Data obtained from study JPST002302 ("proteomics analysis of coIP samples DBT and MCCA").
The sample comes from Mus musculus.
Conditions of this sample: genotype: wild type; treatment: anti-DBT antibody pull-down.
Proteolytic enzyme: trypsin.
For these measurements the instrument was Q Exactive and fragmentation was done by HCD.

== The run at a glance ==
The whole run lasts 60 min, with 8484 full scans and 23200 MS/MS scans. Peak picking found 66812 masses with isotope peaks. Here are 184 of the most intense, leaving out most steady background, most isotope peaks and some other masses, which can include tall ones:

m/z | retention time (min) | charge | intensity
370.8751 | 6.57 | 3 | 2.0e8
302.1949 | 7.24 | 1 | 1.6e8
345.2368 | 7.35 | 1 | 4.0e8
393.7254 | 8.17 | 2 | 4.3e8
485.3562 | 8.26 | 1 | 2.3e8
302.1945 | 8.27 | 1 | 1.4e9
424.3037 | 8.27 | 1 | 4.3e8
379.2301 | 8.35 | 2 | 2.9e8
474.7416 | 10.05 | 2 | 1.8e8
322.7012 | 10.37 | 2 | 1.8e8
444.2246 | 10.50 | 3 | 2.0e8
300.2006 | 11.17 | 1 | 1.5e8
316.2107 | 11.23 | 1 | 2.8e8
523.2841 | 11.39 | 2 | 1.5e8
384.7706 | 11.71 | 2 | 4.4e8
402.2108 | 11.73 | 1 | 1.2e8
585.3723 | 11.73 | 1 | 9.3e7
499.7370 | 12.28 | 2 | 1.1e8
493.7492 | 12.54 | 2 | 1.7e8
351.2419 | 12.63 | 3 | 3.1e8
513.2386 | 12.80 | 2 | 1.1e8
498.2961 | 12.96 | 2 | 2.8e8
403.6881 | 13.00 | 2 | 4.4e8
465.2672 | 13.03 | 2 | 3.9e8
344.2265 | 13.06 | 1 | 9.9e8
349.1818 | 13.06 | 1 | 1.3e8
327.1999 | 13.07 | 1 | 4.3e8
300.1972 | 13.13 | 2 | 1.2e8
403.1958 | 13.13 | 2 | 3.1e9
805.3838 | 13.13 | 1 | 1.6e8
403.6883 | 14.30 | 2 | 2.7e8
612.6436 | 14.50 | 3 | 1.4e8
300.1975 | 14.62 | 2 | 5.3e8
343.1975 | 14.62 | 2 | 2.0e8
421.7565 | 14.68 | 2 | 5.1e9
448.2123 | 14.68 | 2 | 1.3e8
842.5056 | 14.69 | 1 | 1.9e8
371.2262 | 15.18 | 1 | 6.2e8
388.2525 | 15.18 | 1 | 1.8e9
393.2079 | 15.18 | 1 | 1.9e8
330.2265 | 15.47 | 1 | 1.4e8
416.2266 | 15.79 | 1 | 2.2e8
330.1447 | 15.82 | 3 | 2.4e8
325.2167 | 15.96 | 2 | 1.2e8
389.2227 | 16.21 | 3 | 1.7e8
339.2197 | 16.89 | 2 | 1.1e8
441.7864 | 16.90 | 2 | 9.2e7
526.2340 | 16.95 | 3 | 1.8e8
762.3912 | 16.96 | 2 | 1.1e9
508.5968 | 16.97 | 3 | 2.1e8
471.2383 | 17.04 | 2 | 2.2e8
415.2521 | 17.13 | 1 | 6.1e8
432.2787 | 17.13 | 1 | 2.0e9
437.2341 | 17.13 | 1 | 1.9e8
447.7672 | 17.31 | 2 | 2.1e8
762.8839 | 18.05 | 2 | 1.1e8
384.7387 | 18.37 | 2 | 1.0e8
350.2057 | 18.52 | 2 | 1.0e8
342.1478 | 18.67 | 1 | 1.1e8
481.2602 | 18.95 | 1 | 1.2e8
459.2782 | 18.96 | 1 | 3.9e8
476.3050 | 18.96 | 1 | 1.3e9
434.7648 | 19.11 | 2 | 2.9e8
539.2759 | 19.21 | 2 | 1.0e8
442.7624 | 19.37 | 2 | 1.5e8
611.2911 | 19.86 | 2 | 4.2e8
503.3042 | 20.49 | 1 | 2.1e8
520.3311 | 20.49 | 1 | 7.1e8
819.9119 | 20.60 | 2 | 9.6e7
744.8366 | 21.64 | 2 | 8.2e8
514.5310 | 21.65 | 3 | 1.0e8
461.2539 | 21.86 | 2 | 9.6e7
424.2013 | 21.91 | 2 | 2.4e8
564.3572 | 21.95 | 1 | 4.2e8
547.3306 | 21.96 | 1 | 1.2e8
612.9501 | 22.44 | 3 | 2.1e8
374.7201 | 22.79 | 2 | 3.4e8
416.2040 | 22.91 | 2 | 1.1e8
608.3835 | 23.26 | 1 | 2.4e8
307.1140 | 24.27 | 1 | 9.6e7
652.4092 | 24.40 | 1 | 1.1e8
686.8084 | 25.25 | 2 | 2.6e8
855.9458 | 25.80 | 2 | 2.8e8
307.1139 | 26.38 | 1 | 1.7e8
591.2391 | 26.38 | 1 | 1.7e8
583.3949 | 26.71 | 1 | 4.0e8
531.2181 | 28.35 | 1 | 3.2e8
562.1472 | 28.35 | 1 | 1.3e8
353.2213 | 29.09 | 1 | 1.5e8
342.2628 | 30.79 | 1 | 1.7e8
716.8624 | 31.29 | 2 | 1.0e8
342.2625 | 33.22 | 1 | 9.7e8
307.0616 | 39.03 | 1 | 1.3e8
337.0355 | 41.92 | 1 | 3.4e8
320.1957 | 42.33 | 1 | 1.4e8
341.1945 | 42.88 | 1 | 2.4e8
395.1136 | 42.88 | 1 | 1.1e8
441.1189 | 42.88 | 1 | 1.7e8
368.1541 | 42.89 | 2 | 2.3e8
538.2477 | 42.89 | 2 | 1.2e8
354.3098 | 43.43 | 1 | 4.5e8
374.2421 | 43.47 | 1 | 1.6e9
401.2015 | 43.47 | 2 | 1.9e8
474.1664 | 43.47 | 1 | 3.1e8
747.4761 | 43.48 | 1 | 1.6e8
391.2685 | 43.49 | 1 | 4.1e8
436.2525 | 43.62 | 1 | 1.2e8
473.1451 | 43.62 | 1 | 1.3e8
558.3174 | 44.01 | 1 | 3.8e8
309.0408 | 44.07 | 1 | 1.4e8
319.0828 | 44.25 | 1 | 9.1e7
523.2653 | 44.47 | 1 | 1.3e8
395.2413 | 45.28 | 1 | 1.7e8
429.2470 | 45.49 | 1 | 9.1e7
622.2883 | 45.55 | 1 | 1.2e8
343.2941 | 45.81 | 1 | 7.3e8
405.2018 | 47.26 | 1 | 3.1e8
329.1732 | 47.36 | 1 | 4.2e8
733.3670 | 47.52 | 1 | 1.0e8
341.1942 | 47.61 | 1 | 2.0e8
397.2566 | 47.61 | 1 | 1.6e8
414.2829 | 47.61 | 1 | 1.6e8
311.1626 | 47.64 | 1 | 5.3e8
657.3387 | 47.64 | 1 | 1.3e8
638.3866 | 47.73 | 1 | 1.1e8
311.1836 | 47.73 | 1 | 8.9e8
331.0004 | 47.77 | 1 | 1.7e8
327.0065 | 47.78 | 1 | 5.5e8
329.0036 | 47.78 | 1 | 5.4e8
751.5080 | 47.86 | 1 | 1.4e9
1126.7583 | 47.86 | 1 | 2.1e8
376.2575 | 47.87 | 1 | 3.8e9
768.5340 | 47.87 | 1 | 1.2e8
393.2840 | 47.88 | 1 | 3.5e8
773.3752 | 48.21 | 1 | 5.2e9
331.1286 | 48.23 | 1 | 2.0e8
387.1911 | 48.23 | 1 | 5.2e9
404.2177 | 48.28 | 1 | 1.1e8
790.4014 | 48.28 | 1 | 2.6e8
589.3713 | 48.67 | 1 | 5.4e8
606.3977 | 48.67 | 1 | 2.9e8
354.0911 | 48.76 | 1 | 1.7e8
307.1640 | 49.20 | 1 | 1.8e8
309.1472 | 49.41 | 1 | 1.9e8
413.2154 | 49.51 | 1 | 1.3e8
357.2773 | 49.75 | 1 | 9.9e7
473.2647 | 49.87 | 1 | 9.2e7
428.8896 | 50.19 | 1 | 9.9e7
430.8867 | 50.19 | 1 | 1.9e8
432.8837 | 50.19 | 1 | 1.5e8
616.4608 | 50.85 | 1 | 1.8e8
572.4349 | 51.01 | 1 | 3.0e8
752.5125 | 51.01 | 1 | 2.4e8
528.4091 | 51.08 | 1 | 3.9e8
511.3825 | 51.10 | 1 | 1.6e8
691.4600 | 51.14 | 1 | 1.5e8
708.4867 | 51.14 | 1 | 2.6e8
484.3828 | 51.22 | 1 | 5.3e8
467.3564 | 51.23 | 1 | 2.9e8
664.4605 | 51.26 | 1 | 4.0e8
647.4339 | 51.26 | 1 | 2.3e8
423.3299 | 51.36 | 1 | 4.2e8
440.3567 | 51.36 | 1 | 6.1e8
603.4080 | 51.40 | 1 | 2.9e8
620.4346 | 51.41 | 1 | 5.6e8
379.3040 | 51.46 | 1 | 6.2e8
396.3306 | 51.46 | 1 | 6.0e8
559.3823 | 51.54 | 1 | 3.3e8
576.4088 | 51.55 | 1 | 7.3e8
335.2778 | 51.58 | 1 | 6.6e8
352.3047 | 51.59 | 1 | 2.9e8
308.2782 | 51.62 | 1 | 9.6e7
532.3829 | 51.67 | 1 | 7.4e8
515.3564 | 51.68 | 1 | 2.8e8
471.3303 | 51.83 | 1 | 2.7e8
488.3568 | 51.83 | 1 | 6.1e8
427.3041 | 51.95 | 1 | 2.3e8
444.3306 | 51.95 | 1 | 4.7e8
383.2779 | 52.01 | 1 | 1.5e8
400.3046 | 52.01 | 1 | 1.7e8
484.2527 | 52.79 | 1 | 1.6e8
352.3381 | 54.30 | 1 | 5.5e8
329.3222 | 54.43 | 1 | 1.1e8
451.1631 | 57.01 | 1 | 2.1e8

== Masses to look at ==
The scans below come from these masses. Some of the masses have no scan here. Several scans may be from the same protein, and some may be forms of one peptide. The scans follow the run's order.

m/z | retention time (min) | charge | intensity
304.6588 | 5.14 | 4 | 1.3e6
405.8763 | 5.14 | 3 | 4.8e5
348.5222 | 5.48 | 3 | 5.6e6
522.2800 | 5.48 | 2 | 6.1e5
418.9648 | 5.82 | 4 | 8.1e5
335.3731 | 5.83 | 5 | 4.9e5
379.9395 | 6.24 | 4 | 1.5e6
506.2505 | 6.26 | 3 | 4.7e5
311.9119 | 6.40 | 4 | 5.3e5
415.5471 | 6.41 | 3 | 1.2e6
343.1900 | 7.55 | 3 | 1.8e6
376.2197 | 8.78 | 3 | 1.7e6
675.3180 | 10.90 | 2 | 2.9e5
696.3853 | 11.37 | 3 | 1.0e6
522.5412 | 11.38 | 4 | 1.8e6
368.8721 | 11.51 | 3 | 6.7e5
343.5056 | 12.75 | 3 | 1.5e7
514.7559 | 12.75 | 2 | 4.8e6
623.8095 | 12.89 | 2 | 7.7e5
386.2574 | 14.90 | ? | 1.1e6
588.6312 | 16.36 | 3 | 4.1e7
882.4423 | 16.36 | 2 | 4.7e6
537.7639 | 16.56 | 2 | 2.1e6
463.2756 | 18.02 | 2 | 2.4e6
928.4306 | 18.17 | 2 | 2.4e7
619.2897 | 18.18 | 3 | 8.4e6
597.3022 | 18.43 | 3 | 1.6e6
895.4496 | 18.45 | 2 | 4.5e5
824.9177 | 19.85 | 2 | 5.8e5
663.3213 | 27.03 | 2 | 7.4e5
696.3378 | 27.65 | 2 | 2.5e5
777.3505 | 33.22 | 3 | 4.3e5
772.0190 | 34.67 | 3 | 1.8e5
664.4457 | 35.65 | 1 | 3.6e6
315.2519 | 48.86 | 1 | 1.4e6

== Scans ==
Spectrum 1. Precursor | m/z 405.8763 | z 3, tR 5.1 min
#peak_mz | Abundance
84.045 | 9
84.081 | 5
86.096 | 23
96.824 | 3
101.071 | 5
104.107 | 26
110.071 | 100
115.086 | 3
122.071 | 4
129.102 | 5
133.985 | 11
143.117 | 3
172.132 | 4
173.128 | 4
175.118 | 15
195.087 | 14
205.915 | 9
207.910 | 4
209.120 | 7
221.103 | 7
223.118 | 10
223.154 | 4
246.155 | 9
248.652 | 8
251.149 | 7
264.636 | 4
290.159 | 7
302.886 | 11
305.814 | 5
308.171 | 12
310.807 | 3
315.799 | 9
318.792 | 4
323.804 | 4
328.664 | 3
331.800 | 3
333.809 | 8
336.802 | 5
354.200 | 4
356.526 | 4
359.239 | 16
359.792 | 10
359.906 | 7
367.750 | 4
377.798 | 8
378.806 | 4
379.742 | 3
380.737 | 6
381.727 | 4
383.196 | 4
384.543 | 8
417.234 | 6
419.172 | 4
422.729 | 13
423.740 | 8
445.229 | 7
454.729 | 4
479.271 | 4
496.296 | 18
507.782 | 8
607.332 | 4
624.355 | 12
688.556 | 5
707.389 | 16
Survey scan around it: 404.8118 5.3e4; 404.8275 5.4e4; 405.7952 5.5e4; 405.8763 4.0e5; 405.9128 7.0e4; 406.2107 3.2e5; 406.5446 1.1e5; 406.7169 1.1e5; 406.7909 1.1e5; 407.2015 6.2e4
Rank 1: HGIHM[Oxidation]QHIAR
ID confidence: 99%
Protein: Low molecular weight phosphotyrosine protein phosphatase (Acp1, Q9D358)
Annotation:
84.045,imm(Q-NH3)
86.096,imm(L/I)
101.071,imm(Q)
110.071,imm(H)
175.118,y1
195.087,b2
223.118,b4^2
223.154,internal-IH-CO
246.155,y2
248.652,y4^2
251.149,internal-IH
290.159,b3-H2O
308.171,b3
359.239,y3
384.543,prec-CH4SO^3
417.234,a4
422.729,y7-CH4SO^2
445.229,b4
454.729,y7^2
479.271,y4-NH3
496.296,y4
607.332,y5-NH3
624.355,y5
707.389,y6-CH4SO

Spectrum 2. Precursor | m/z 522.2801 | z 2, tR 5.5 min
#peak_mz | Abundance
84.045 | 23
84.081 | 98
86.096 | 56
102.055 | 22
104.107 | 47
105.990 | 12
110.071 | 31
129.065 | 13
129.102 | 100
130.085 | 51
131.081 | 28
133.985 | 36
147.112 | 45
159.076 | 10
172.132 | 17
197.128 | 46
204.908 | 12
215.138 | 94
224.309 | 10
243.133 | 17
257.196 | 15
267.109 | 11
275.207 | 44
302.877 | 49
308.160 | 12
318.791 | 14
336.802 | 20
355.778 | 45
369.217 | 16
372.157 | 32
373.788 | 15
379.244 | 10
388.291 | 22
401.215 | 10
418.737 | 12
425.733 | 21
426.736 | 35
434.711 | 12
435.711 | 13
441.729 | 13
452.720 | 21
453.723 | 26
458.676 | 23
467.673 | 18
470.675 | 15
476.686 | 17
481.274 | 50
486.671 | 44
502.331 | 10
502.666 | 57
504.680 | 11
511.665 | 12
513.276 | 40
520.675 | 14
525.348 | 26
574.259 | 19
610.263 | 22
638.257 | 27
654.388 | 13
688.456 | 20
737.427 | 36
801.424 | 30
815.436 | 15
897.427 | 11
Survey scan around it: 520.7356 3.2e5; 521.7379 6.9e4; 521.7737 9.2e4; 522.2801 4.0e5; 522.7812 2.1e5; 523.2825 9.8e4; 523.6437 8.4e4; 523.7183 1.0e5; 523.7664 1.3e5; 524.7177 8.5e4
Rank 1: EIM[Oxidation]EHIKK
ID confidence: 99%
Protein: Small ribosomal subunit protein mS25 (Mrps25, Q9D125)
Annotation:
84.045,imm(E-H2O)
84.081,imm(K-NH3)
86.096,imm(L/I)
102.055,a1
110.071,imm(H)
129.102,y1-H2O
130.085,y1-NH3
147.112,y1
215.138,a2
243.133,b2
257.196,y2-H2O
275.207,y2
369.217,y6-CH4SO^2
372.157,b3-H2O
379.244,internal-HIK
388.291,y3
401.215,y6^2
513.276,prec-H2O^2
525.348,y4
638.257,b5-H2O
654.388,y5
737.427,y6-CH4SO
801.424,y6

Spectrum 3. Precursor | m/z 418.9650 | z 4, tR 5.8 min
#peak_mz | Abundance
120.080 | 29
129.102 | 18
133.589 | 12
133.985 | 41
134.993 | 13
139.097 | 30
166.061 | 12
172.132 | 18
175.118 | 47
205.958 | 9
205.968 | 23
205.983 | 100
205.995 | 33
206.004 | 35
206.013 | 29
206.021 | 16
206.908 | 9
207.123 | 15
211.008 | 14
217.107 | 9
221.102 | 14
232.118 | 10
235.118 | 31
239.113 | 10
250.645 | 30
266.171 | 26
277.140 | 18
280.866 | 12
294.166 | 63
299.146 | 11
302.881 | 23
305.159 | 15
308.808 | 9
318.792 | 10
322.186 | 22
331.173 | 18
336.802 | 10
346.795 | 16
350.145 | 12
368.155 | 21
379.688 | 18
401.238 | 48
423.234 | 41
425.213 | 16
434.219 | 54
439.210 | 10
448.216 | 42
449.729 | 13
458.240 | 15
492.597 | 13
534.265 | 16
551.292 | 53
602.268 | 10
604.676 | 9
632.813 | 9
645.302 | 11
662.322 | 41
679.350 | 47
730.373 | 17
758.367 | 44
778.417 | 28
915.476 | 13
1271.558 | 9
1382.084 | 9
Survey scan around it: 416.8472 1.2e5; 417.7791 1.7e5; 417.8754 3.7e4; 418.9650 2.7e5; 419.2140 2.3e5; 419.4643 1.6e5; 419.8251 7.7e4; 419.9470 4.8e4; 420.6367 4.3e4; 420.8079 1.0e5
Rank 1: RHPHTEHVQQTFR
ID confidence: 99%
Protein: Heat shock protein beta-7 (Hspb7, P35385)
Annotation:
120.080,imm(F)
175.118,y1
207.123,internal-HP-CO
221.102,internal-HT-H2O
235.118,internal-HP
239.113,internal-HT
266.171,a2
277.140,b2-NH3
294.166,b2
299.146,b7^3
305.159,y2-NH3
322.186,y2
331.173,y5-H2O^2
350.145,internal-HTE-H2O
368.155,internal-HTE
379.688,b6^2
423.234,y3
439.210,b7-H2O^2
448.216,b7^2
449.729,y7-NH3^2
458.240,y7^2
534.265,y4-NH3
551.292,y4
602.268,internal-PHTEH
632.813,y10-H2O^2
662.322,y5-NH3
679.350,y5
730.373,a6
758.367,b6
778.417,y6
915.476,y7

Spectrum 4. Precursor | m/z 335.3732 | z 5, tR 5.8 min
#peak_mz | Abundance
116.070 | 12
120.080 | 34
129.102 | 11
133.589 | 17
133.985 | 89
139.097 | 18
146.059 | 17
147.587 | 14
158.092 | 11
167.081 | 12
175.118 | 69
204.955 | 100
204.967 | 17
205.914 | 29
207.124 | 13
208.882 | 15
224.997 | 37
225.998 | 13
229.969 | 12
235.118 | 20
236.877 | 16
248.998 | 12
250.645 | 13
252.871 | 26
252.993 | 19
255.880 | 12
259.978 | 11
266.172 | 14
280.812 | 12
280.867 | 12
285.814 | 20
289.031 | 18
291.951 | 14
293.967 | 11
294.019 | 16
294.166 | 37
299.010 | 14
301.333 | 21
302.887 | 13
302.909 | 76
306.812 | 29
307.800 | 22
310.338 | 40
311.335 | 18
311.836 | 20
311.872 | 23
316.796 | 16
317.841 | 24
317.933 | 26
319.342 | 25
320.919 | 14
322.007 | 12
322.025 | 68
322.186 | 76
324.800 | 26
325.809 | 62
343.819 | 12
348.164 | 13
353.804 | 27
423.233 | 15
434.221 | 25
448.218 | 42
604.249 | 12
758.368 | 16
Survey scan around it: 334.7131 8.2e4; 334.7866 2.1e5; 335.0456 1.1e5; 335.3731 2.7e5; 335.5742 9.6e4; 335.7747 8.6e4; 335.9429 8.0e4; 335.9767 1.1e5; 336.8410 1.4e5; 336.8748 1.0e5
Same neutral mass as scan 3, in a different charge state and at about the same time. The peaks in common include scan 3's b2, b6, b7^2, y1, y2 and y3.
Rank 1: RHPHTEHVQQTFR
ID confidence: 99%
Protein: Heat shock protein beta-7 (Hspb7, P35385)
Annotation:
120.080,imm(F)
147.587,b2^2
158.092,y1-NH3
175.118,y1
266.172,a2
294.166,b2
322.186,y2
423.233,y3
448.218,b7^2
758.368,b6

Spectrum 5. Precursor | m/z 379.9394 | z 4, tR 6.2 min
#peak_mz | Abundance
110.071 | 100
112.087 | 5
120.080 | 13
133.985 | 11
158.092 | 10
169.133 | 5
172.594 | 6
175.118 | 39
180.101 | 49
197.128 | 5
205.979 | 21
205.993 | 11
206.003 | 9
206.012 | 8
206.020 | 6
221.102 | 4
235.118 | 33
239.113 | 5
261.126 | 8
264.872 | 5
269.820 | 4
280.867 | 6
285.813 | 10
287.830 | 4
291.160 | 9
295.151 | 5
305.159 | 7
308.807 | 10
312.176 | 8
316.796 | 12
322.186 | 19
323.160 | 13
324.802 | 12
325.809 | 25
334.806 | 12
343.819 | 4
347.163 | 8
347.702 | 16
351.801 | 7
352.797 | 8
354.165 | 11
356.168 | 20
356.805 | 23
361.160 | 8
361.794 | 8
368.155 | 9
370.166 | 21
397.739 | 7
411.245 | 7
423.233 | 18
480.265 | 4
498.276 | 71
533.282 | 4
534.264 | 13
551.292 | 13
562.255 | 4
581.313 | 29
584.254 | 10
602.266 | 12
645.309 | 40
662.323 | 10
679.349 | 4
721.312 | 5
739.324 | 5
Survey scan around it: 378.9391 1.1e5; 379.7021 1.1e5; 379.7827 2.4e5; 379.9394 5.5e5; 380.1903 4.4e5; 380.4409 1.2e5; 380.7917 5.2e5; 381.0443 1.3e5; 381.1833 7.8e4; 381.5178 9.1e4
Compared with scan 4, the neutral mass is about 156.10 Da lighter. Recurring here: scan 4's y1, y2 and y3. Moved by the same mass, divided by the ion's charge: scan 4's b6 to 602.266 (b5 here), b7^2 to 370.166 (b6^2 here).
Rank 1: HPHTEHVQQTFR
ID confidence: 99%
Protein: Heat shock protein beta-7 (Hspb7, P35385)
Annotation:
110.071,imm(H)
112.087,imm(R-NH3)
120.080,imm(F)
158.092,y1-NH3
175.118,y1
235.118,b2
305.159,y2-NH3
322.186,y2
354.165,b3-H2O
361.160,b6-H2O^2
368.155,internal-HTE
370.166,b6^2
423.233,y3
533.282,y4-H2O
534.264,y4-NH3
551.292,y4
584.254,b5-H2O
602.266,b5
662.323,y5-NH3
679.349,y5
721.312,b6-H2O
739.324,b6

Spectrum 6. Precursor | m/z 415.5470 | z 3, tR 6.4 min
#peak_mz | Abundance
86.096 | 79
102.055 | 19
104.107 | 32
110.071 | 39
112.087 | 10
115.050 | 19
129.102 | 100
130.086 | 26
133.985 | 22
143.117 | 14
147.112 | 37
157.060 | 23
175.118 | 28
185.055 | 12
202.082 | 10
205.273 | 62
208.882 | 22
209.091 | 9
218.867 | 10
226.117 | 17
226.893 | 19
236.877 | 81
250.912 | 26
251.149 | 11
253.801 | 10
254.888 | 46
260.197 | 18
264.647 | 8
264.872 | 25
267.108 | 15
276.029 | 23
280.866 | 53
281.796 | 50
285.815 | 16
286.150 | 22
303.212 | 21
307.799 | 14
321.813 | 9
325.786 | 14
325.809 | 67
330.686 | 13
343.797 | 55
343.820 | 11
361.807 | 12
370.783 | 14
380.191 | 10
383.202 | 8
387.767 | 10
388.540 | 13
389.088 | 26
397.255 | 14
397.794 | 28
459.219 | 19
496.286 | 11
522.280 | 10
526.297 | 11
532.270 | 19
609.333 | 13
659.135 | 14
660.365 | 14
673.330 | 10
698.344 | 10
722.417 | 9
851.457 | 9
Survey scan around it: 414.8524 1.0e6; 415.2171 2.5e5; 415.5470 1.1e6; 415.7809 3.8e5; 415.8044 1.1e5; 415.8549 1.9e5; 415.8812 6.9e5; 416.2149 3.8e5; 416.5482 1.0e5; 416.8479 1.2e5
Rank 1: SNKEIM[Oxidation]EHIK
ID confidence: 99%
Protein: Small ribosomal subunit protein mS25 (Mrps25, Q9D125)
Annotation:
86.096,imm(L/I)
102.055,imm(E)
110.071,imm(H)
129.102,y1-H2O
130.086,y1-NH3
147.112,y1
185.055,b2-NH3
202.082,b2
260.197,y2
397.255,y3
459.219,b4
522.280,y8^2
526.297,y4
609.333,y5-CH4SO
673.330,y5
722.417,y6-CH4SO
851.457,y7-CH4SO

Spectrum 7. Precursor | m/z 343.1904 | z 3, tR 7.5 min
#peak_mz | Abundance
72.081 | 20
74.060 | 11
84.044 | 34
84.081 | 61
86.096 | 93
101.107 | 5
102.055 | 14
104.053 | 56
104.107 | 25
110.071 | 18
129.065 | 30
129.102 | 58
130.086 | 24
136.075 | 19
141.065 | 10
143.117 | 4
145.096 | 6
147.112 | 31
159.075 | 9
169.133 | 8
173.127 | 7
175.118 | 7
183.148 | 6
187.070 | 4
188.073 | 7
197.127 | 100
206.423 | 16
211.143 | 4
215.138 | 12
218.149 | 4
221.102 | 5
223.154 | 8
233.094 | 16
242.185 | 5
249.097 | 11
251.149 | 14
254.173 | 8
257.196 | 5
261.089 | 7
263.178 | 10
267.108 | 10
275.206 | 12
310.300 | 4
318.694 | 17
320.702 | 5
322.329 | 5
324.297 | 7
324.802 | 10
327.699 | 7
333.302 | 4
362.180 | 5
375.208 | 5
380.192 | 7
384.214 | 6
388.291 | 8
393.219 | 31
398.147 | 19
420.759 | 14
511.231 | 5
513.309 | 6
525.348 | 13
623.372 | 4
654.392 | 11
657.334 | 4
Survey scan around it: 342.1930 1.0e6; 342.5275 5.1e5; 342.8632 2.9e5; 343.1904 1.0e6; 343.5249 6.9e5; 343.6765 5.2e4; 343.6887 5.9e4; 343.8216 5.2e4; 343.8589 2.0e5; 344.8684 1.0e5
Against scan 2, the neutral mass is about 16.00 Da lighter. Shared peaks include that scan's y1, y2, y3, y4 and y5. Moved by the same mass, divided by the ion's charge: that scan's y6^2 to 393.219.
Rank 1: EIMEHIKK
ID confidence: 99%
Protein: Small ribosomal subunit protein mS25 (Mrps25, Q9D125)
Annotation:
74.060,y1^2
84.044,imm(E-H2O)
84.081,imm(K-NH3)
86.096,imm(L/I)
101.107,imm(K)
102.055,a1
104.053,imm(M)
110.071,imm(H)
129.102,y1-H2O
130.086,y1-NH3
147.112,y1
215.138,a2
257.196,y2-H2O
263.178,y4^2
275.206,y2
318.694,y5-H2O^2
327.699,y5^2
362.180,internal-EHI-H2O
380.192,internal-EHI
384.214,y6-H2O^2
388.291,y3
393.219,y6^2
398.147,internal-MEH
511.231,internal-IMEH
525.348,y4
654.392,y5

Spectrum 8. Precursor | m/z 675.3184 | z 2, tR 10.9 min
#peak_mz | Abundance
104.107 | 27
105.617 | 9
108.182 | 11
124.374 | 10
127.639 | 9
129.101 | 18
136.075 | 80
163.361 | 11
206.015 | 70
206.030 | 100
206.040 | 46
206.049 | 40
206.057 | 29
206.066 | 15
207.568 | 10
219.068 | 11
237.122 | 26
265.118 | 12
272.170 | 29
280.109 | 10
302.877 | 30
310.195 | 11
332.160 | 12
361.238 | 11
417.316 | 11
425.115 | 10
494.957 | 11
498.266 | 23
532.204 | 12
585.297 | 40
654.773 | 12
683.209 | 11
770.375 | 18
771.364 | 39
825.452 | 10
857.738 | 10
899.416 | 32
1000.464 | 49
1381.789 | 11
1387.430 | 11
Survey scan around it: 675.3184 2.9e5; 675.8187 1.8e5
Rank 1: VSYTQGQ[Deamidated]SPEPR
ID confidence: 55%
Other contenders: VSYTQ[Deamidated]GQSPEPR, 40%
Positional isomers that this scan does not fully resolve.
Protein: UPF0598 protein C8orf82 homolog (Q8VE95)
Annotation (first sequence):
136.075,imm(Y)
272.170,y2
332.160,b3-H2O
498.266,y4
585.297,y5
771.364,y7
899.416,y8
1000.464,y9

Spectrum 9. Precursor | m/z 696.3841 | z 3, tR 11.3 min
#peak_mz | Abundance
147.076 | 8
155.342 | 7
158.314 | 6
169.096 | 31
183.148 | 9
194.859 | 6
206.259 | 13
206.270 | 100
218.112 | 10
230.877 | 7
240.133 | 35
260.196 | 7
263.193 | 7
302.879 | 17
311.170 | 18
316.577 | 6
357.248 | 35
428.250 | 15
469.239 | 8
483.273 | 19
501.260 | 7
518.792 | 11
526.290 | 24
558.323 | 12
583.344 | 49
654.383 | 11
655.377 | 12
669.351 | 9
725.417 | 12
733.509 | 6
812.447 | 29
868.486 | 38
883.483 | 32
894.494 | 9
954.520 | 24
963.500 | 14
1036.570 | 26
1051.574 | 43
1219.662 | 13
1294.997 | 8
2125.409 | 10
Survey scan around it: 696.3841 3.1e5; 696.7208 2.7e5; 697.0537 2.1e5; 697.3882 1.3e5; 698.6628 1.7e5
Rank 1: KETAKPAAAPAPAASAAPEPLK
ID confidence: 99%
Protein: Myosin, light polypeptide 4 (Myl4, D6RFU4)
Annotation:
169.096,internal-PA
240.133,b2-H2O
260.196,y2
311.170,internal-PAAA
357.248,y3
469.239,internal-PAASAA
483.273,b10^2
518.792,b11^2
526.290,y11^2
558.323,b5
583.344,y5
654.383,y6
655.377,b6
725.417,y7
812.447,y8
868.486,b9
883.483,y9
954.520,y10
1036.570,b11
1051.574,y11
1219.662,y13

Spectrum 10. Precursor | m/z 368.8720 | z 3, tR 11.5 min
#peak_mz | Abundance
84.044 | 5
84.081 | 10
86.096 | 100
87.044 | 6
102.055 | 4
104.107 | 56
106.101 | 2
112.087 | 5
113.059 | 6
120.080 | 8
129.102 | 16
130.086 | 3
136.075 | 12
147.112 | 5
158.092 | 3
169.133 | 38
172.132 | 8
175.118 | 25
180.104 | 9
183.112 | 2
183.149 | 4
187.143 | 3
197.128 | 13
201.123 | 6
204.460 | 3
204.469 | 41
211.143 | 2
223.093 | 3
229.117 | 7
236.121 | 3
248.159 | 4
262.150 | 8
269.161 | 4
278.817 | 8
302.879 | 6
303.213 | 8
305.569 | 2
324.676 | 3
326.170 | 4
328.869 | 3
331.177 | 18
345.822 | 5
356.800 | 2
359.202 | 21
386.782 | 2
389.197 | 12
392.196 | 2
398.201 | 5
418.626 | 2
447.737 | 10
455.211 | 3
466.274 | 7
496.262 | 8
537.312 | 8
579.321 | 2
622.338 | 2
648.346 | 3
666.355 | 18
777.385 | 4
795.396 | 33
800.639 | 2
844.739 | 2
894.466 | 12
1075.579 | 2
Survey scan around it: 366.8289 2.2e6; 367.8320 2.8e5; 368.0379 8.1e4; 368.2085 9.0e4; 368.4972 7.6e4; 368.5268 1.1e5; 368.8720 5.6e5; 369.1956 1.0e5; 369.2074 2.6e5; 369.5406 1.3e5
Rank 1: LPVEEAYKR
ID confidence: 99%
Protein: Desmoplakin (Dsp, E9Q557)
Annotation:
84.044,imm(E-H2O)
84.081,imm(K-NH3)
86.096,imm(L/I)
102.055,imm(E)
112.087,imm(R-NH3)
136.075,imm(Y)
158.092,y1-NH3
169.133,internal-PV-CO
175.118,y1
183.149,a2
197.128,internal-PV
201.123,internal-VE-CO
211.143,b2
229.117,internal-VE
269.161,y4^2
303.213,y2
324.676,y5-H2O^2
326.170,internal-PVE
331.177,y8^3
389.197,y6-H2O^2
398.201,y6^2
447.737,y7^2
455.211,internal-PVEE
466.274,y3
496.262,y8^2
537.312,y4
648.346,y5-H2O
666.355,y5
777.385,y6-H2O
795.396,y6
894.466,y7

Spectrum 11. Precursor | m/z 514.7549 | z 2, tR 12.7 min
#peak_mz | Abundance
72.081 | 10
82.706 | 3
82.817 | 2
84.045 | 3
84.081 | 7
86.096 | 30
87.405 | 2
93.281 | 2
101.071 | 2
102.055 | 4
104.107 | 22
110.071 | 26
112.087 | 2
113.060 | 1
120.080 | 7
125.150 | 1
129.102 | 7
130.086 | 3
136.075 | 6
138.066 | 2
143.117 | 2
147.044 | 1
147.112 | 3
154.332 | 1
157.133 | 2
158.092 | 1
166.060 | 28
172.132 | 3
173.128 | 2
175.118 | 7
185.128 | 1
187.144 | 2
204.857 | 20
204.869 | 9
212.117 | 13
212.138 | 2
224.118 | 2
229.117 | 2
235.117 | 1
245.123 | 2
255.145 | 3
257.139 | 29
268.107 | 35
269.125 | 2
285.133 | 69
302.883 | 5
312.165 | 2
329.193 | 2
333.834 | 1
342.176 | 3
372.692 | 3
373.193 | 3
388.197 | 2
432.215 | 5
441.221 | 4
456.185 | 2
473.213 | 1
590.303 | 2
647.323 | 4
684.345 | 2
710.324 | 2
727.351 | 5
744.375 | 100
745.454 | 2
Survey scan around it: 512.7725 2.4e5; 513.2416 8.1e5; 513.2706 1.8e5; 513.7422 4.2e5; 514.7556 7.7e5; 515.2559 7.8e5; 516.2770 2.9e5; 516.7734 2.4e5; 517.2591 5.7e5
Rank 1: FHPGNFGPR
ID confidence: 99%
Protein: Small ribosomal subunit protein mS25 (Mrps25, Q9D125)
Annotation:
110.071,imm(H)
112.087,imm(R-NH3)
120.080,imm(F)
158.092,y1-NH3
175.118,y1
235.117,internal-HP
255.145,y2-NH3
257.139,a2
269.125,internal-PGN
285.133,b2
312.165,y3-NH3
329.193,y3
372.692,y7^2
441.221,y8^2
473.213,internal-PGNFG
590.303,y5
647.323,y6
727.351,y7-NH3
744.375,y7

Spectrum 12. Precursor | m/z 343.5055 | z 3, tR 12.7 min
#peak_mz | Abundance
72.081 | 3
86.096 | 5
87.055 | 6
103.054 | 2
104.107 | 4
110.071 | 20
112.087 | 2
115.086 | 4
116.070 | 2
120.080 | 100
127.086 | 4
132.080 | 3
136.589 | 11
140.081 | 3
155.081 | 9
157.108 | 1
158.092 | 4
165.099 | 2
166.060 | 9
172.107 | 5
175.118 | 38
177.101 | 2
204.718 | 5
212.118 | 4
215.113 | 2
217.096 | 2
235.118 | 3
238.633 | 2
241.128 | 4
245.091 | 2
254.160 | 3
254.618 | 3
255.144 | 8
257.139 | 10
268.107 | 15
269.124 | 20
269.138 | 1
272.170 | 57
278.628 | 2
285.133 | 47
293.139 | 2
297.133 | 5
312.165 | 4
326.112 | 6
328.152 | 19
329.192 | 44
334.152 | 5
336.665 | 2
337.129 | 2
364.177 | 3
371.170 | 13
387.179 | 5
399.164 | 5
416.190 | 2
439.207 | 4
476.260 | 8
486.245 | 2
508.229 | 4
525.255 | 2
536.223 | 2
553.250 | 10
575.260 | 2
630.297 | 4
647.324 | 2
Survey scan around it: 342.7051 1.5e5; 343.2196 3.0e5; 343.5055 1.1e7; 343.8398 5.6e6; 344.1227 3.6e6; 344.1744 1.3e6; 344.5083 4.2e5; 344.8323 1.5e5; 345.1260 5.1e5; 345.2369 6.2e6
The same neutral mass as scan 11, at another charge and at about the same time. Shared peaks include that scan's b2, y1, y3 and y6.
Rank 1: FHPGNFGPR
ID confidence: 99%
Protein: Small ribosomal subunit protein mS25 (Mrps25, Q9D125)
Annotation:
87.055,imm(N)
110.071,imm(H)
112.087,imm(R-NH3)
120.080,imm(F)
127.086,internal-PG-CO
136.589,y2^2
155.081,internal-PG
157.108,y1-H2O
158.092,y1-NH3
165.099,y3^2
175.118,y1
235.118,internal-HP
238.633,y4^2
254.160,y2-H2O
255.144,y2-NH3
257.139,a2
269.124,internal-PGN
272.170,y2
285.133,b2
312.165,y3-NH3
329.192,y3
364.177,b3-H2O
416.190,internal-PGNF
439.207,b4
476.260,y4
525.255,a5
536.223,b5-NH3
553.250,b5
630.297,y6-NH3
647.324,y6

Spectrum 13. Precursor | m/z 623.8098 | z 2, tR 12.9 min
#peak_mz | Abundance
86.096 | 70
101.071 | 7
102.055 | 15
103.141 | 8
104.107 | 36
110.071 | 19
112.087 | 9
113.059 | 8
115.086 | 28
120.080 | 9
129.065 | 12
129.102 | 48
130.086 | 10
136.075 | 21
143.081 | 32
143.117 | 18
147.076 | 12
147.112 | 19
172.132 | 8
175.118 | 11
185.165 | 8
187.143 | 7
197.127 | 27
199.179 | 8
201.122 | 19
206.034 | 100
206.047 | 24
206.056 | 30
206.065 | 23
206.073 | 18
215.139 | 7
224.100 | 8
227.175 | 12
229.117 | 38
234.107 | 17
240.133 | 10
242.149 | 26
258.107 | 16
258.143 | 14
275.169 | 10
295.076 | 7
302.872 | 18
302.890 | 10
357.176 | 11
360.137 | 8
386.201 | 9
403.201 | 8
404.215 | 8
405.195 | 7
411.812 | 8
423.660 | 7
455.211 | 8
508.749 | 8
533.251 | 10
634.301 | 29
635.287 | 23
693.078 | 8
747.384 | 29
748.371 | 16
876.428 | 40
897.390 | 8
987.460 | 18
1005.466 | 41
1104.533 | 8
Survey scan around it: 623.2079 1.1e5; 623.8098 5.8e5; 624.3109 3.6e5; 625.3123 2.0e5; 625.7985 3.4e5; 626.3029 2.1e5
Rank 1: AAVEQ[Deamidated]LTEEQK
ID confidence: 98%
Protein: Troponin C, slow skeletal and cardiac muscles (Tnnc1, P19123)
Annotation:
86.096,imm(L/I)
101.071,imm(Q)
102.055,imm(E)
115.086,a2
129.102,y1-H2O
130.086,y1-NH3
143.081,b2
147.112,y1
242.149,b3
258.143,y2-NH3
275.169,y2
360.137,internal-TEE
386.201,y3-H2O
404.215,y3
533.251,y4
634.301,y5
747.384,y6
876.428,y7
987.460,y8-H2O
1005.466,y8
1104.533,y9

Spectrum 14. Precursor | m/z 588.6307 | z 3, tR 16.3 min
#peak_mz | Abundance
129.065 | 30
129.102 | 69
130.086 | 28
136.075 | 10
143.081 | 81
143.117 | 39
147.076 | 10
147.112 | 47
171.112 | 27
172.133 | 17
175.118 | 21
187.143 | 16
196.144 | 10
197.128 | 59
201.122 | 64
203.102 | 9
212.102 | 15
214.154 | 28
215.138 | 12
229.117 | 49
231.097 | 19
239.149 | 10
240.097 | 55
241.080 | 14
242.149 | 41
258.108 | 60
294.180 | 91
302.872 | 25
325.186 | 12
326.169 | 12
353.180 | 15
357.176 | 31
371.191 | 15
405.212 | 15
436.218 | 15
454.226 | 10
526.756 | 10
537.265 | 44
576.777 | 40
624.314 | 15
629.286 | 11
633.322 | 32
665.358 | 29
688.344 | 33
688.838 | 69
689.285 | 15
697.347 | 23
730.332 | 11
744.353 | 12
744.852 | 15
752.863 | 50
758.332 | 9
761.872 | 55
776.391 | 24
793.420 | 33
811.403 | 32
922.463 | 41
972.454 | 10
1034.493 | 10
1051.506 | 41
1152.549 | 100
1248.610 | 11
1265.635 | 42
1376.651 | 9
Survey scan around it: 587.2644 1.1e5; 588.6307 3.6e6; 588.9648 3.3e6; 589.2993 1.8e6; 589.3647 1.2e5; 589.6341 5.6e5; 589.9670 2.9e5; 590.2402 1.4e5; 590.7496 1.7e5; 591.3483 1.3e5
Relative to scan 13, the neutral mass is about 517.27 Da heavier. Recurring here: scan 13's b2, b3 and y1.
Rank 1: AAVEQLTEEQKNEFK
ID confidence: 99%
Protein: Troponin C, slow skeletal and cardiac muscles (Tnnc1, P19123)
Annotation:
129.102,y1-H2O
130.086,y1-NH3
143.081,b2
143.117,internal-AV-CO
147.112,y1
171.112,internal-AV
187.143,internal-LT-CO
197.128,internal-LT-H2O
201.122,internal-VE-CO
203.102,internal-TE-CO
214.154,a3
215.138,internal-LT
229.117,internal-VE
231.097,internal-TE
240.097,internal-EQ-H2O
242.149,b3
258.108,internal-EQ
294.180,y2
353.180,b4-H2O
357.176,internal-VEQ
371.191,b4
405.212,y3-H2O
537.265,y4
576.777,y9^2
624.314,y10-H2O^2
633.322,y10^2
665.358,y5
688.344,y11-H2O^2
688.838,y11-NH3^2
697.347,y11^2
752.863,y12-H2O^2
761.872,y12^2
776.391,y6-NH3
793.420,y6
811.403,y13^2
922.463,y7
1051.506,y8
1152.549,y9
1248.610,y10-NH3
1265.635,y10
1376.651,y11-NH3

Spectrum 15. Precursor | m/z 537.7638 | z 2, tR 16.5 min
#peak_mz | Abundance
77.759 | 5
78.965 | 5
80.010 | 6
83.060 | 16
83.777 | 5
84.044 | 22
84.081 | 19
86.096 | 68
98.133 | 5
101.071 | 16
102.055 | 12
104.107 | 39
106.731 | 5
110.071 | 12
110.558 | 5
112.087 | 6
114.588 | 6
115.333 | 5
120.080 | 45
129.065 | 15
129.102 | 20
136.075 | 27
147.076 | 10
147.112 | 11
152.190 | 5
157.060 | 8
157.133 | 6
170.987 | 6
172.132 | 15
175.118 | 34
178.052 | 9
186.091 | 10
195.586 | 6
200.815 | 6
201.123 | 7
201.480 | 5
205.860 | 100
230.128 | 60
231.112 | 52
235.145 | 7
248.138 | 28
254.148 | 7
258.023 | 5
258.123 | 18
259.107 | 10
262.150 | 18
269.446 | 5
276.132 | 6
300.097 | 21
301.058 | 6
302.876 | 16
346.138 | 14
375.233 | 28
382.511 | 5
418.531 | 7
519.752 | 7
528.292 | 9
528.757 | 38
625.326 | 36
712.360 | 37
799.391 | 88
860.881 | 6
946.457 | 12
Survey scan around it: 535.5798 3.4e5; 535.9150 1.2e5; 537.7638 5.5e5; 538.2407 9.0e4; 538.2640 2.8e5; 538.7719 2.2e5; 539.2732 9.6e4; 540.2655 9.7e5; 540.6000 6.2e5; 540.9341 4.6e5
Rank 1: QFSSSYLSR
ID confidence: 99%
Protein: Keratin, type I cytoskeletal 9 (KRT9, P35527, Homo sapiens) (or a close relative), a common contaminant
Annotation:
84.044,imm(Q-NH3)
86.096,imm(L/I)
101.071,a1
112.087,imm(R-NH3)
120.080,imm(F)
136.075,imm(Y)
175.118,y1
201.123,internal-LS
248.138,a2
258.123,b2-H2O
259.107,b2-NH3
262.150,y2
276.132,b2
346.138,b3-NH3
375.233,y3
528.757,prec-H2O^2
625.326,y5
712.360,y6
799.391,y7
946.457,y8

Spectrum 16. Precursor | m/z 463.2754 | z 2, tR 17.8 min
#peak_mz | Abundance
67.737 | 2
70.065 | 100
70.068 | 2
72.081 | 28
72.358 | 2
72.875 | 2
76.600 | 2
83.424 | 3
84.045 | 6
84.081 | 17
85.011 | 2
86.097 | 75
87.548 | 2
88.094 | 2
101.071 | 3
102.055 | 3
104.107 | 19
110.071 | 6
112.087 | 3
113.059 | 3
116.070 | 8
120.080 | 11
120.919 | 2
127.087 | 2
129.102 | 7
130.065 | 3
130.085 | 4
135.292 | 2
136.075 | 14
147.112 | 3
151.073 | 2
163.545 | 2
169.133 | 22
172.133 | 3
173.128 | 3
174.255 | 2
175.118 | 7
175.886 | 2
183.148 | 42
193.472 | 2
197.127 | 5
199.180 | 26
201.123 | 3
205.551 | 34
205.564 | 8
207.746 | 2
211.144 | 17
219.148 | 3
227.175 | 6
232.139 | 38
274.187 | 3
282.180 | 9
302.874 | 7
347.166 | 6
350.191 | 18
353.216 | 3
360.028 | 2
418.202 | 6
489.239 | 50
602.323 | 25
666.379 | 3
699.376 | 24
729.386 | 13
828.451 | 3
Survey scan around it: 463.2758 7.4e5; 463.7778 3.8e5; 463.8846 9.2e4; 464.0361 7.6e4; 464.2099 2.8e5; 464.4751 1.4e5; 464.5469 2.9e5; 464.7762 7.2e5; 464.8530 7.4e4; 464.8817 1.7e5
Rank 1: LLPLAAN[Deamidated]GR
ID confidence: 99%
Protein: UPF0598 protein C8orf82 homolog (Q8VE95)
Annotation:
70.065,imm(P)
86.097,imm(L/I)
112.087,imm(R-NH3)
175.118,y1
183.148,internal-LP-CO
199.180,a2
211.144,internal-LP
227.175,b2
232.139,y2
282.180,internal-PLA
347.166,y3
350.191,y7^2
353.216,internal-PLAA
418.202,y4
489.239,y5
602.323,y6
699.376,y7

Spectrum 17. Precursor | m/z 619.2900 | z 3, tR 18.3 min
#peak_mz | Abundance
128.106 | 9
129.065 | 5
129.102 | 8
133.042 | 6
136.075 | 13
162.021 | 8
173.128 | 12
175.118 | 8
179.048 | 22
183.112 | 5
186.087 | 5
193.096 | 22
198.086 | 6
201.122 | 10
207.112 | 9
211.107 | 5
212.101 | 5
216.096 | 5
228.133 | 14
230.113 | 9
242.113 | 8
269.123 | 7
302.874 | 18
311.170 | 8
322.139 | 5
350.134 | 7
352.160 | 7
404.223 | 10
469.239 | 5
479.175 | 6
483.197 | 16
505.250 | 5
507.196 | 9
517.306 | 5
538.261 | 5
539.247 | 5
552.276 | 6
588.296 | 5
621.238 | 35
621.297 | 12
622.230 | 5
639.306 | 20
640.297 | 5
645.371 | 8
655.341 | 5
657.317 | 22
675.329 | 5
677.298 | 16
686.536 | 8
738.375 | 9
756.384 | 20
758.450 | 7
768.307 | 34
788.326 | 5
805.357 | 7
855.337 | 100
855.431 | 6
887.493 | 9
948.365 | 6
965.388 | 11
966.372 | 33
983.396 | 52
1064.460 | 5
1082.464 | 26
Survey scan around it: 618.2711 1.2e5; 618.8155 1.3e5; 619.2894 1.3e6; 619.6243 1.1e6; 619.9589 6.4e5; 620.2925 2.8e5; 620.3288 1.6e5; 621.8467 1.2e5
Rank 1: VTQGTTSVVQSFNRGDC[Carbamidomethyl]
ID confidence: 99%
Annotation:
133.042,imm(C(cam))
173.128,a2
179.048,y1
183.112,b2-H2O
186.087,internal-QG
198.086,internal-QS-H2O
201.122,b2
212.101,internal-TQ-H2O
216.096,internal-QS
228.133,internal-VQ
230.113,internal-TQ
311.170,b3-H2O
469.239,b5-H2O
483.197,y8-H2O^2
505.250,internal-SFNR
507.196,y4
588.296,b6
621.238,y5
657.317,b7-H2O
675.329,b7
756.384,b8-H2O
768.307,y6
855.337,y7
965.388,y8-H2O
966.372,y8-NH3
983.396,y8
1064.460,y9-H2O
1082.464,y9

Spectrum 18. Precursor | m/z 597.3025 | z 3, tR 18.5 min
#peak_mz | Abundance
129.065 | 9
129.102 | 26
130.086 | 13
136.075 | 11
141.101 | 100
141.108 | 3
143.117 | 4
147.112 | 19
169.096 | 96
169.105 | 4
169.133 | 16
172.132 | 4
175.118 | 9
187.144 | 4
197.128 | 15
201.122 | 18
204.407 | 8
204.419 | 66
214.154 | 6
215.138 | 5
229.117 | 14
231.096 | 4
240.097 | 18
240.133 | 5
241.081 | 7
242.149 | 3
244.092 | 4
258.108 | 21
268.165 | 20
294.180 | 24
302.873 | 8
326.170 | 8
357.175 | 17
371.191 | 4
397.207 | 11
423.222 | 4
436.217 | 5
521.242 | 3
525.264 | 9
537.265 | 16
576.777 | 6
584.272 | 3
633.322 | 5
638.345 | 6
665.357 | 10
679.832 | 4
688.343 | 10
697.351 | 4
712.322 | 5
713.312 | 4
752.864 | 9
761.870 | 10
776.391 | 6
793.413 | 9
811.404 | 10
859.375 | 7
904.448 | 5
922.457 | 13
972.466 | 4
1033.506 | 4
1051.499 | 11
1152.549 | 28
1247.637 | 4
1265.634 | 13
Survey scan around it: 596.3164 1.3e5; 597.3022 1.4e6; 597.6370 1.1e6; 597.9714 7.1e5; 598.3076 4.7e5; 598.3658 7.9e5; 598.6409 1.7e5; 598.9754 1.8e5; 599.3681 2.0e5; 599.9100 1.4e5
Relative to scan 14, this peptide measures about 26.02 Da heavier. Recurring here: scan 14's y8, y9, y9^2, y10, y10^2, y11^2, y12^2 and y13^2. Shifted by that mass: scan 14's b2 to 169.096, b3 to 268.165, b4 to 397.207.
Rank 1: [Delta:H(2)C(2)]-AAVEQLTEEQKNEFK
ID confidence: 85%
Protein: Troponin C, slow skeletal and cardiac muscles (Tnnc1, P19123)
Annotation:
129.102,y1-H2O
130.086,y1-NH3
141.101,a2
147.112,y1
169.096,b2
187.144,internal-LT-CO
197.128,internal-LT-H2O
201.122,internal-VE-CO
214.154,internal-QL-CO
215.138,internal-LT
229.117,internal-VE
231.096,internal-TE
240.097,internal-EQ-H2O
242.149,internal-QL
244.092,internal-NE
258.108,internal-EQ
268.165,b3
294.180,y2
357.175,internal-VEQ
371.191,internal-EQL
397.207,b4
423.222,y3
525.264,b5
537.265,y4
576.777,y9^2
633.322,y10^2
638.345,b6
665.357,y5
688.343,y11-H2O^2
697.351,y11^2
752.864,y12-H2O^2
761.870,y12^2
776.391,y6-NH3
793.413,y6
811.404,y13^2
904.448,y7-H2O
922.457,y7
1051.499,y8
1152.549,y9
1265.634,y10

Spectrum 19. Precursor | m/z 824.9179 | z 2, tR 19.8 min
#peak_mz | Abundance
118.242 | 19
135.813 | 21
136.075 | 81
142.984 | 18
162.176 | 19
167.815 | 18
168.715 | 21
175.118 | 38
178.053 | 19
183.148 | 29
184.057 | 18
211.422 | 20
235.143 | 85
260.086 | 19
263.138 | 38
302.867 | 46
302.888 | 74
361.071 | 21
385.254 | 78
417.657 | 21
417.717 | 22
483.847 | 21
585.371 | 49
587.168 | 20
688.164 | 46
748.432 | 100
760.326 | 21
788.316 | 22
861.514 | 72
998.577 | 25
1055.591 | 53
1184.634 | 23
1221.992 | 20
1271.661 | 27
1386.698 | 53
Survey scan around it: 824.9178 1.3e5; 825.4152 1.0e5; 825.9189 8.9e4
Rank 1: YVDSEGHLYTVPIR
ID confidence: 99%
Protein: Caveolin-1 (Cav1, P49817)
Annotation:
136.075,imm(Y)
175.118,y1
235.143,a2
263.138,b2
385.254,y3
585.371,y5
748.432,y6
760.326,a7
788.316,b7
861.514,y7
998.577,y8
1055.591,y9
1184.634,y10
1271.661,y11
1386.698,y12

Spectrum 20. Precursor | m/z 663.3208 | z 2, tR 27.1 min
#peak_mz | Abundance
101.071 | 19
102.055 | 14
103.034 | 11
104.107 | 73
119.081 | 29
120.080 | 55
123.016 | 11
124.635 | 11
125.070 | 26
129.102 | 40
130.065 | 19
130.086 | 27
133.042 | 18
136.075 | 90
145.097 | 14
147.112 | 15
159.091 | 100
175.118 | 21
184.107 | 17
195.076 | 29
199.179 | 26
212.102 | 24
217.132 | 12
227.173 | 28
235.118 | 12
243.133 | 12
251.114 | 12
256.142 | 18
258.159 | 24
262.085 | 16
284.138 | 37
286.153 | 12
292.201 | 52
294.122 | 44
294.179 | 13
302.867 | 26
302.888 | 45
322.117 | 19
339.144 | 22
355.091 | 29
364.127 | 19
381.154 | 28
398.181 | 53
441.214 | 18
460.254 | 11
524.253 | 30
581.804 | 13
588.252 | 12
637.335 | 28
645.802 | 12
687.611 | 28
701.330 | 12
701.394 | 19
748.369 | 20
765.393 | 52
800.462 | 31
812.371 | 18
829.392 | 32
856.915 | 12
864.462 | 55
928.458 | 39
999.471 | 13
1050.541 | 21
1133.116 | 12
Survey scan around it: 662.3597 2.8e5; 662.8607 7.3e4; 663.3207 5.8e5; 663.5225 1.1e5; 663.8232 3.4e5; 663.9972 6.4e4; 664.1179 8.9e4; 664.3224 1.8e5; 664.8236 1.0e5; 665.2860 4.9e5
Rank 1: NPWVQIM[Oxidation]M[Oxidation]FK
ID confidence: 99%
Protein: Small ribosomal subunit protein mS25 (Mrps25, Q9D125)
Annotation:
101.071,imm(Q)
120.080,imm(F)
129.102,y1-H2O
130.086,y1-NH3
147.112,y1
159.091,imm(W)
184.107,a2
195.076,b2-NH3
212.102,b2
294.179,y2
381.154,b3-NH3
398.181,b3
441.214,y3
524.253,y4-CH4SO
588.252,y4
637.335,y5-CH4SO
701.330,y5
765.393,y6-CH4SO
812.371,y6-NH3
829.392,y6
864.462,y7-CH4SO
928.458,y7
1050.541,y8-CH4SO

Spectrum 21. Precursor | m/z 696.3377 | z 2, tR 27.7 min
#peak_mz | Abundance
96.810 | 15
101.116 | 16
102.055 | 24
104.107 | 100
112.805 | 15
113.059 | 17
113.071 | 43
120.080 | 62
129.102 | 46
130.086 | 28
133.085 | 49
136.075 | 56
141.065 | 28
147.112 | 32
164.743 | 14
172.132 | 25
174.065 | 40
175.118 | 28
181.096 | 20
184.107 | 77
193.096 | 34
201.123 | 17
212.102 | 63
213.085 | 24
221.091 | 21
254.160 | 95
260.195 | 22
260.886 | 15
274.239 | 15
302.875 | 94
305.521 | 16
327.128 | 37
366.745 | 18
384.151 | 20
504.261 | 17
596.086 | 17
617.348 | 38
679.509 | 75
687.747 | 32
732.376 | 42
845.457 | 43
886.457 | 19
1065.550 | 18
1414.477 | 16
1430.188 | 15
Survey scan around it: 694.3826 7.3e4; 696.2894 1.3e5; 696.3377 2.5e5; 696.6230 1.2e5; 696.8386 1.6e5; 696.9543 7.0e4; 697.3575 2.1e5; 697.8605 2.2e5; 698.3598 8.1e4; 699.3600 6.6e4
Rank 1: [Delta:H(2)C(2)]-NADGYIDLDELK
ID confidence: 90%
Protein: Troponin C, slow skeletal and cardiac muscles (Tnnc1, P19123)
Annotation:
102.055,imm(E)
113.071,a1
129.102,y1-H2O
130.086,y1-NH3
136.075,imm(Y)
141.065,b1
147.112,y1
184.107,a2
212.102,b2
260.195,y2
327.128,b3
384.151,b4
504.261,y4
617.348,y5
732.376,y6
845.457,y7
1065.550,y9

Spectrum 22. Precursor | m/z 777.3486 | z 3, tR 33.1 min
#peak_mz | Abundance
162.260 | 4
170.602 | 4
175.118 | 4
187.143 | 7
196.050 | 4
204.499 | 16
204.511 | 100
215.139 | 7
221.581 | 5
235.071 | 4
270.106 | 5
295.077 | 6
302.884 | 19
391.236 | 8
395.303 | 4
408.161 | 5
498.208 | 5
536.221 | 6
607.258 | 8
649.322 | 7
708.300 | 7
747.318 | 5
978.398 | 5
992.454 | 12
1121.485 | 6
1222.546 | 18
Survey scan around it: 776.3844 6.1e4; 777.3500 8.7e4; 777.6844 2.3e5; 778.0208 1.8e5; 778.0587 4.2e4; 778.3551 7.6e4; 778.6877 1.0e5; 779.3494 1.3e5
Rank 1: M[Oxidation]M[Oxidation]LQATGETITEDDIEELMK
ID confidence: 99%
Protein: Troponin C, slow skeletal and cardiac muscles (Tnnc1, P19123)
Annotation:
295.077,b2
391.236,y3
408.161,b3
536.221,b4
607.258,b5
649.322,y5
708.300,b6
747.318,b7-H2O
978.398,b9-NH3
992.454,y8
1121.485,y9
1222.546,y10

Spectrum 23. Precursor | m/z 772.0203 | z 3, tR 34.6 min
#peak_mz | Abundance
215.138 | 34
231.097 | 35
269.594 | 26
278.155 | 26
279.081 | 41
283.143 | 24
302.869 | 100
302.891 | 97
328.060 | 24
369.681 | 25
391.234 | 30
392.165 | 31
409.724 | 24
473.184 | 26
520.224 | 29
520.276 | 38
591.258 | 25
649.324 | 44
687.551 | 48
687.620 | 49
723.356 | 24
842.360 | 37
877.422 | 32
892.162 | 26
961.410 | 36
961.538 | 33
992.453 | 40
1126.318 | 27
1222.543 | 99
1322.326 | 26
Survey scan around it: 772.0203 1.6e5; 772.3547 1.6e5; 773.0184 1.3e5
Compared with scan 22, the neutral mass is about 15.98 Da lighter. Shared peaks include scan 22's y3, y5, y8 and y10. Shifted by that mass: that scan's b3 to 392.165, b4 to 520.224, b5 to 591.258.
Rank 1: M[Oxidation]MLQATGETITEDDIEELMK
ID confidence: 55%
Other contenders: MM[Oxidation]LQATGETITEDDIEELMK, 40%
Positional isomers that this scan does not fully resolve.
Protein: Troponin C, slow skeletal and cardiac muscles (Tnnc1, P19123)
Annotation (first sequence):
215.138,internal-TI
231.097,internal-ET
278.155,y2
279.081,b2
391.234,y3
392.165,b3
473.184,internal-EDDI
520.224,b4
520.276,y4
591.258,b5
649.324,y5
877.422,y7
961.410,b9-H2O
992.453,y8
1222.543,y10

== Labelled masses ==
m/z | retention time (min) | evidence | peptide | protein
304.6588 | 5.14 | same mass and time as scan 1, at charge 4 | HGIHM[Oxidation]QHIAR | Acp1
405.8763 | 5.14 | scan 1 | HGIHM[Oxidation]QHIAR | Acp1
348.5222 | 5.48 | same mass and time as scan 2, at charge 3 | EIM[Oxidation]EHIKK | Mrps25
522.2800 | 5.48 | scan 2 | EIM[Oxidation]EHIKK | Mrps25
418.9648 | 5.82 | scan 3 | RHPHTEHVQQTFR | Hspb7
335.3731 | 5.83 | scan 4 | RHPHTEHVQQTFR | Hspb7
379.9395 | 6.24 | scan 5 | HPHTEHVQQTFR | Hspb7
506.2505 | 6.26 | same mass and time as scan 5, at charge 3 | HPHTEHVQQTFR | Hspb7
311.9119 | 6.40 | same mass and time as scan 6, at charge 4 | SNKEIM[Oxidation]EHIK | Mrps25
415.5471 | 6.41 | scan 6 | SNKEIM[Oxidation]EHIK | Mrps25
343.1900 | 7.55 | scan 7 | EIMEHIKK | Mrps25
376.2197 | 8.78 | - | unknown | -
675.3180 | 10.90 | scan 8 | VSYTQGQ[Deamidated]SPEPR (site uncertain) | UPF0598 protein C8orf82 homolog (Q8VE95)
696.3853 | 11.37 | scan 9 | KETAKPAAAPAPAASAAPEPLK | Myl4
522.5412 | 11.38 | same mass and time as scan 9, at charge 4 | KETAKPAAAPAPAASAAPEPLK | Myl4
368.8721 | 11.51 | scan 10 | LPVEEAYKR | Dsp
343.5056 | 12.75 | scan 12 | FHPGNFGPR | Mrps25
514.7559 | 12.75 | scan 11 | FHPGNFGPR | Mrps25
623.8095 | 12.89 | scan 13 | AAVEQ[Deamidated]LTEEQK | Tnnc1
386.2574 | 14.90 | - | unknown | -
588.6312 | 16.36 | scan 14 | AAVEQLTEEQKNEFK | Tnnc1
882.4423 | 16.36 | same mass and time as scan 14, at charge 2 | AAVEQLTEEQKNEFK | Tnnc1
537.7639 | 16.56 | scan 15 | QFSSSYLSR | KRT9 of Homo sapiens (or a close relative), a contaminant
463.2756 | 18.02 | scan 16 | LLPLAAN[Deamidated]GR | UPF0598 protein C8orf82 homolog (Q8VE95)
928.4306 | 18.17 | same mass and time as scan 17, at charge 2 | VTQGTTSVVQSFNRGDC[Carbamidomethyl] | -
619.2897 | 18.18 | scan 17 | VTQGTTSVVQSFNRGDC[Carbamidomethyl] | -
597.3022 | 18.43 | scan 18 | [Delta:H(2)C(2)]-AAVEQLTEEQKNEFK | Tnnc1
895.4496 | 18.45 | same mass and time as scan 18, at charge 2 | [Delta:H(2)C(2)]-AAVEQLTEEQKNEFK | Tnnc1
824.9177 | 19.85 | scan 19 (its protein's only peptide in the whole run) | YVDSEGHLYTVPIR | Cav1 (rests on one peptide)
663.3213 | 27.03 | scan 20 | NPWVQIM[Oxidation]M[Oxidation]FK | Mrps25
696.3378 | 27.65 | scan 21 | [Delta:H(2)C(2)]-NADGYIDLDELK | Tnnc1
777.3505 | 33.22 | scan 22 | M[Oxidation]M[Oxidation]LQATGETITEDDIEELMK | Tnnc1
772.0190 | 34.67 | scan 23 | M[Oxidation]MLQATGETITEDDIEELMK (site uncertain) | Tnnc1
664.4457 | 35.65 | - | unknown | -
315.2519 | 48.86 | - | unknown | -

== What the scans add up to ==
- Scans 2, 6, 7, 11, 12 and 20: 4 peptides of Small ribosomal subunit protein mS25 (Mrps25, Q9D125). These scans cover residues 59-68, 94-104 and 124-132 of its 171 residues.
- Scans 3, 4 and 5: 2 peptides of Heat shock protein beta-7 (Hspb7, P35385). These scans cover residues 152-164 of its 169 residues.
- Scans 8 and 16: 2 peptides of UPF0598 protein C8orf82 homolog (Q8VE95). These scans cover residues 30-41 and 147-155 of its 218 residues.
- Scans 13, 14, 18, 21, 22 and 23: 4 peptides of Troponin C, slow skeletal and cardiac muscles (Tnnc1, P19123). These scans cover residues 7-21 and 107-138 of its 161 residues.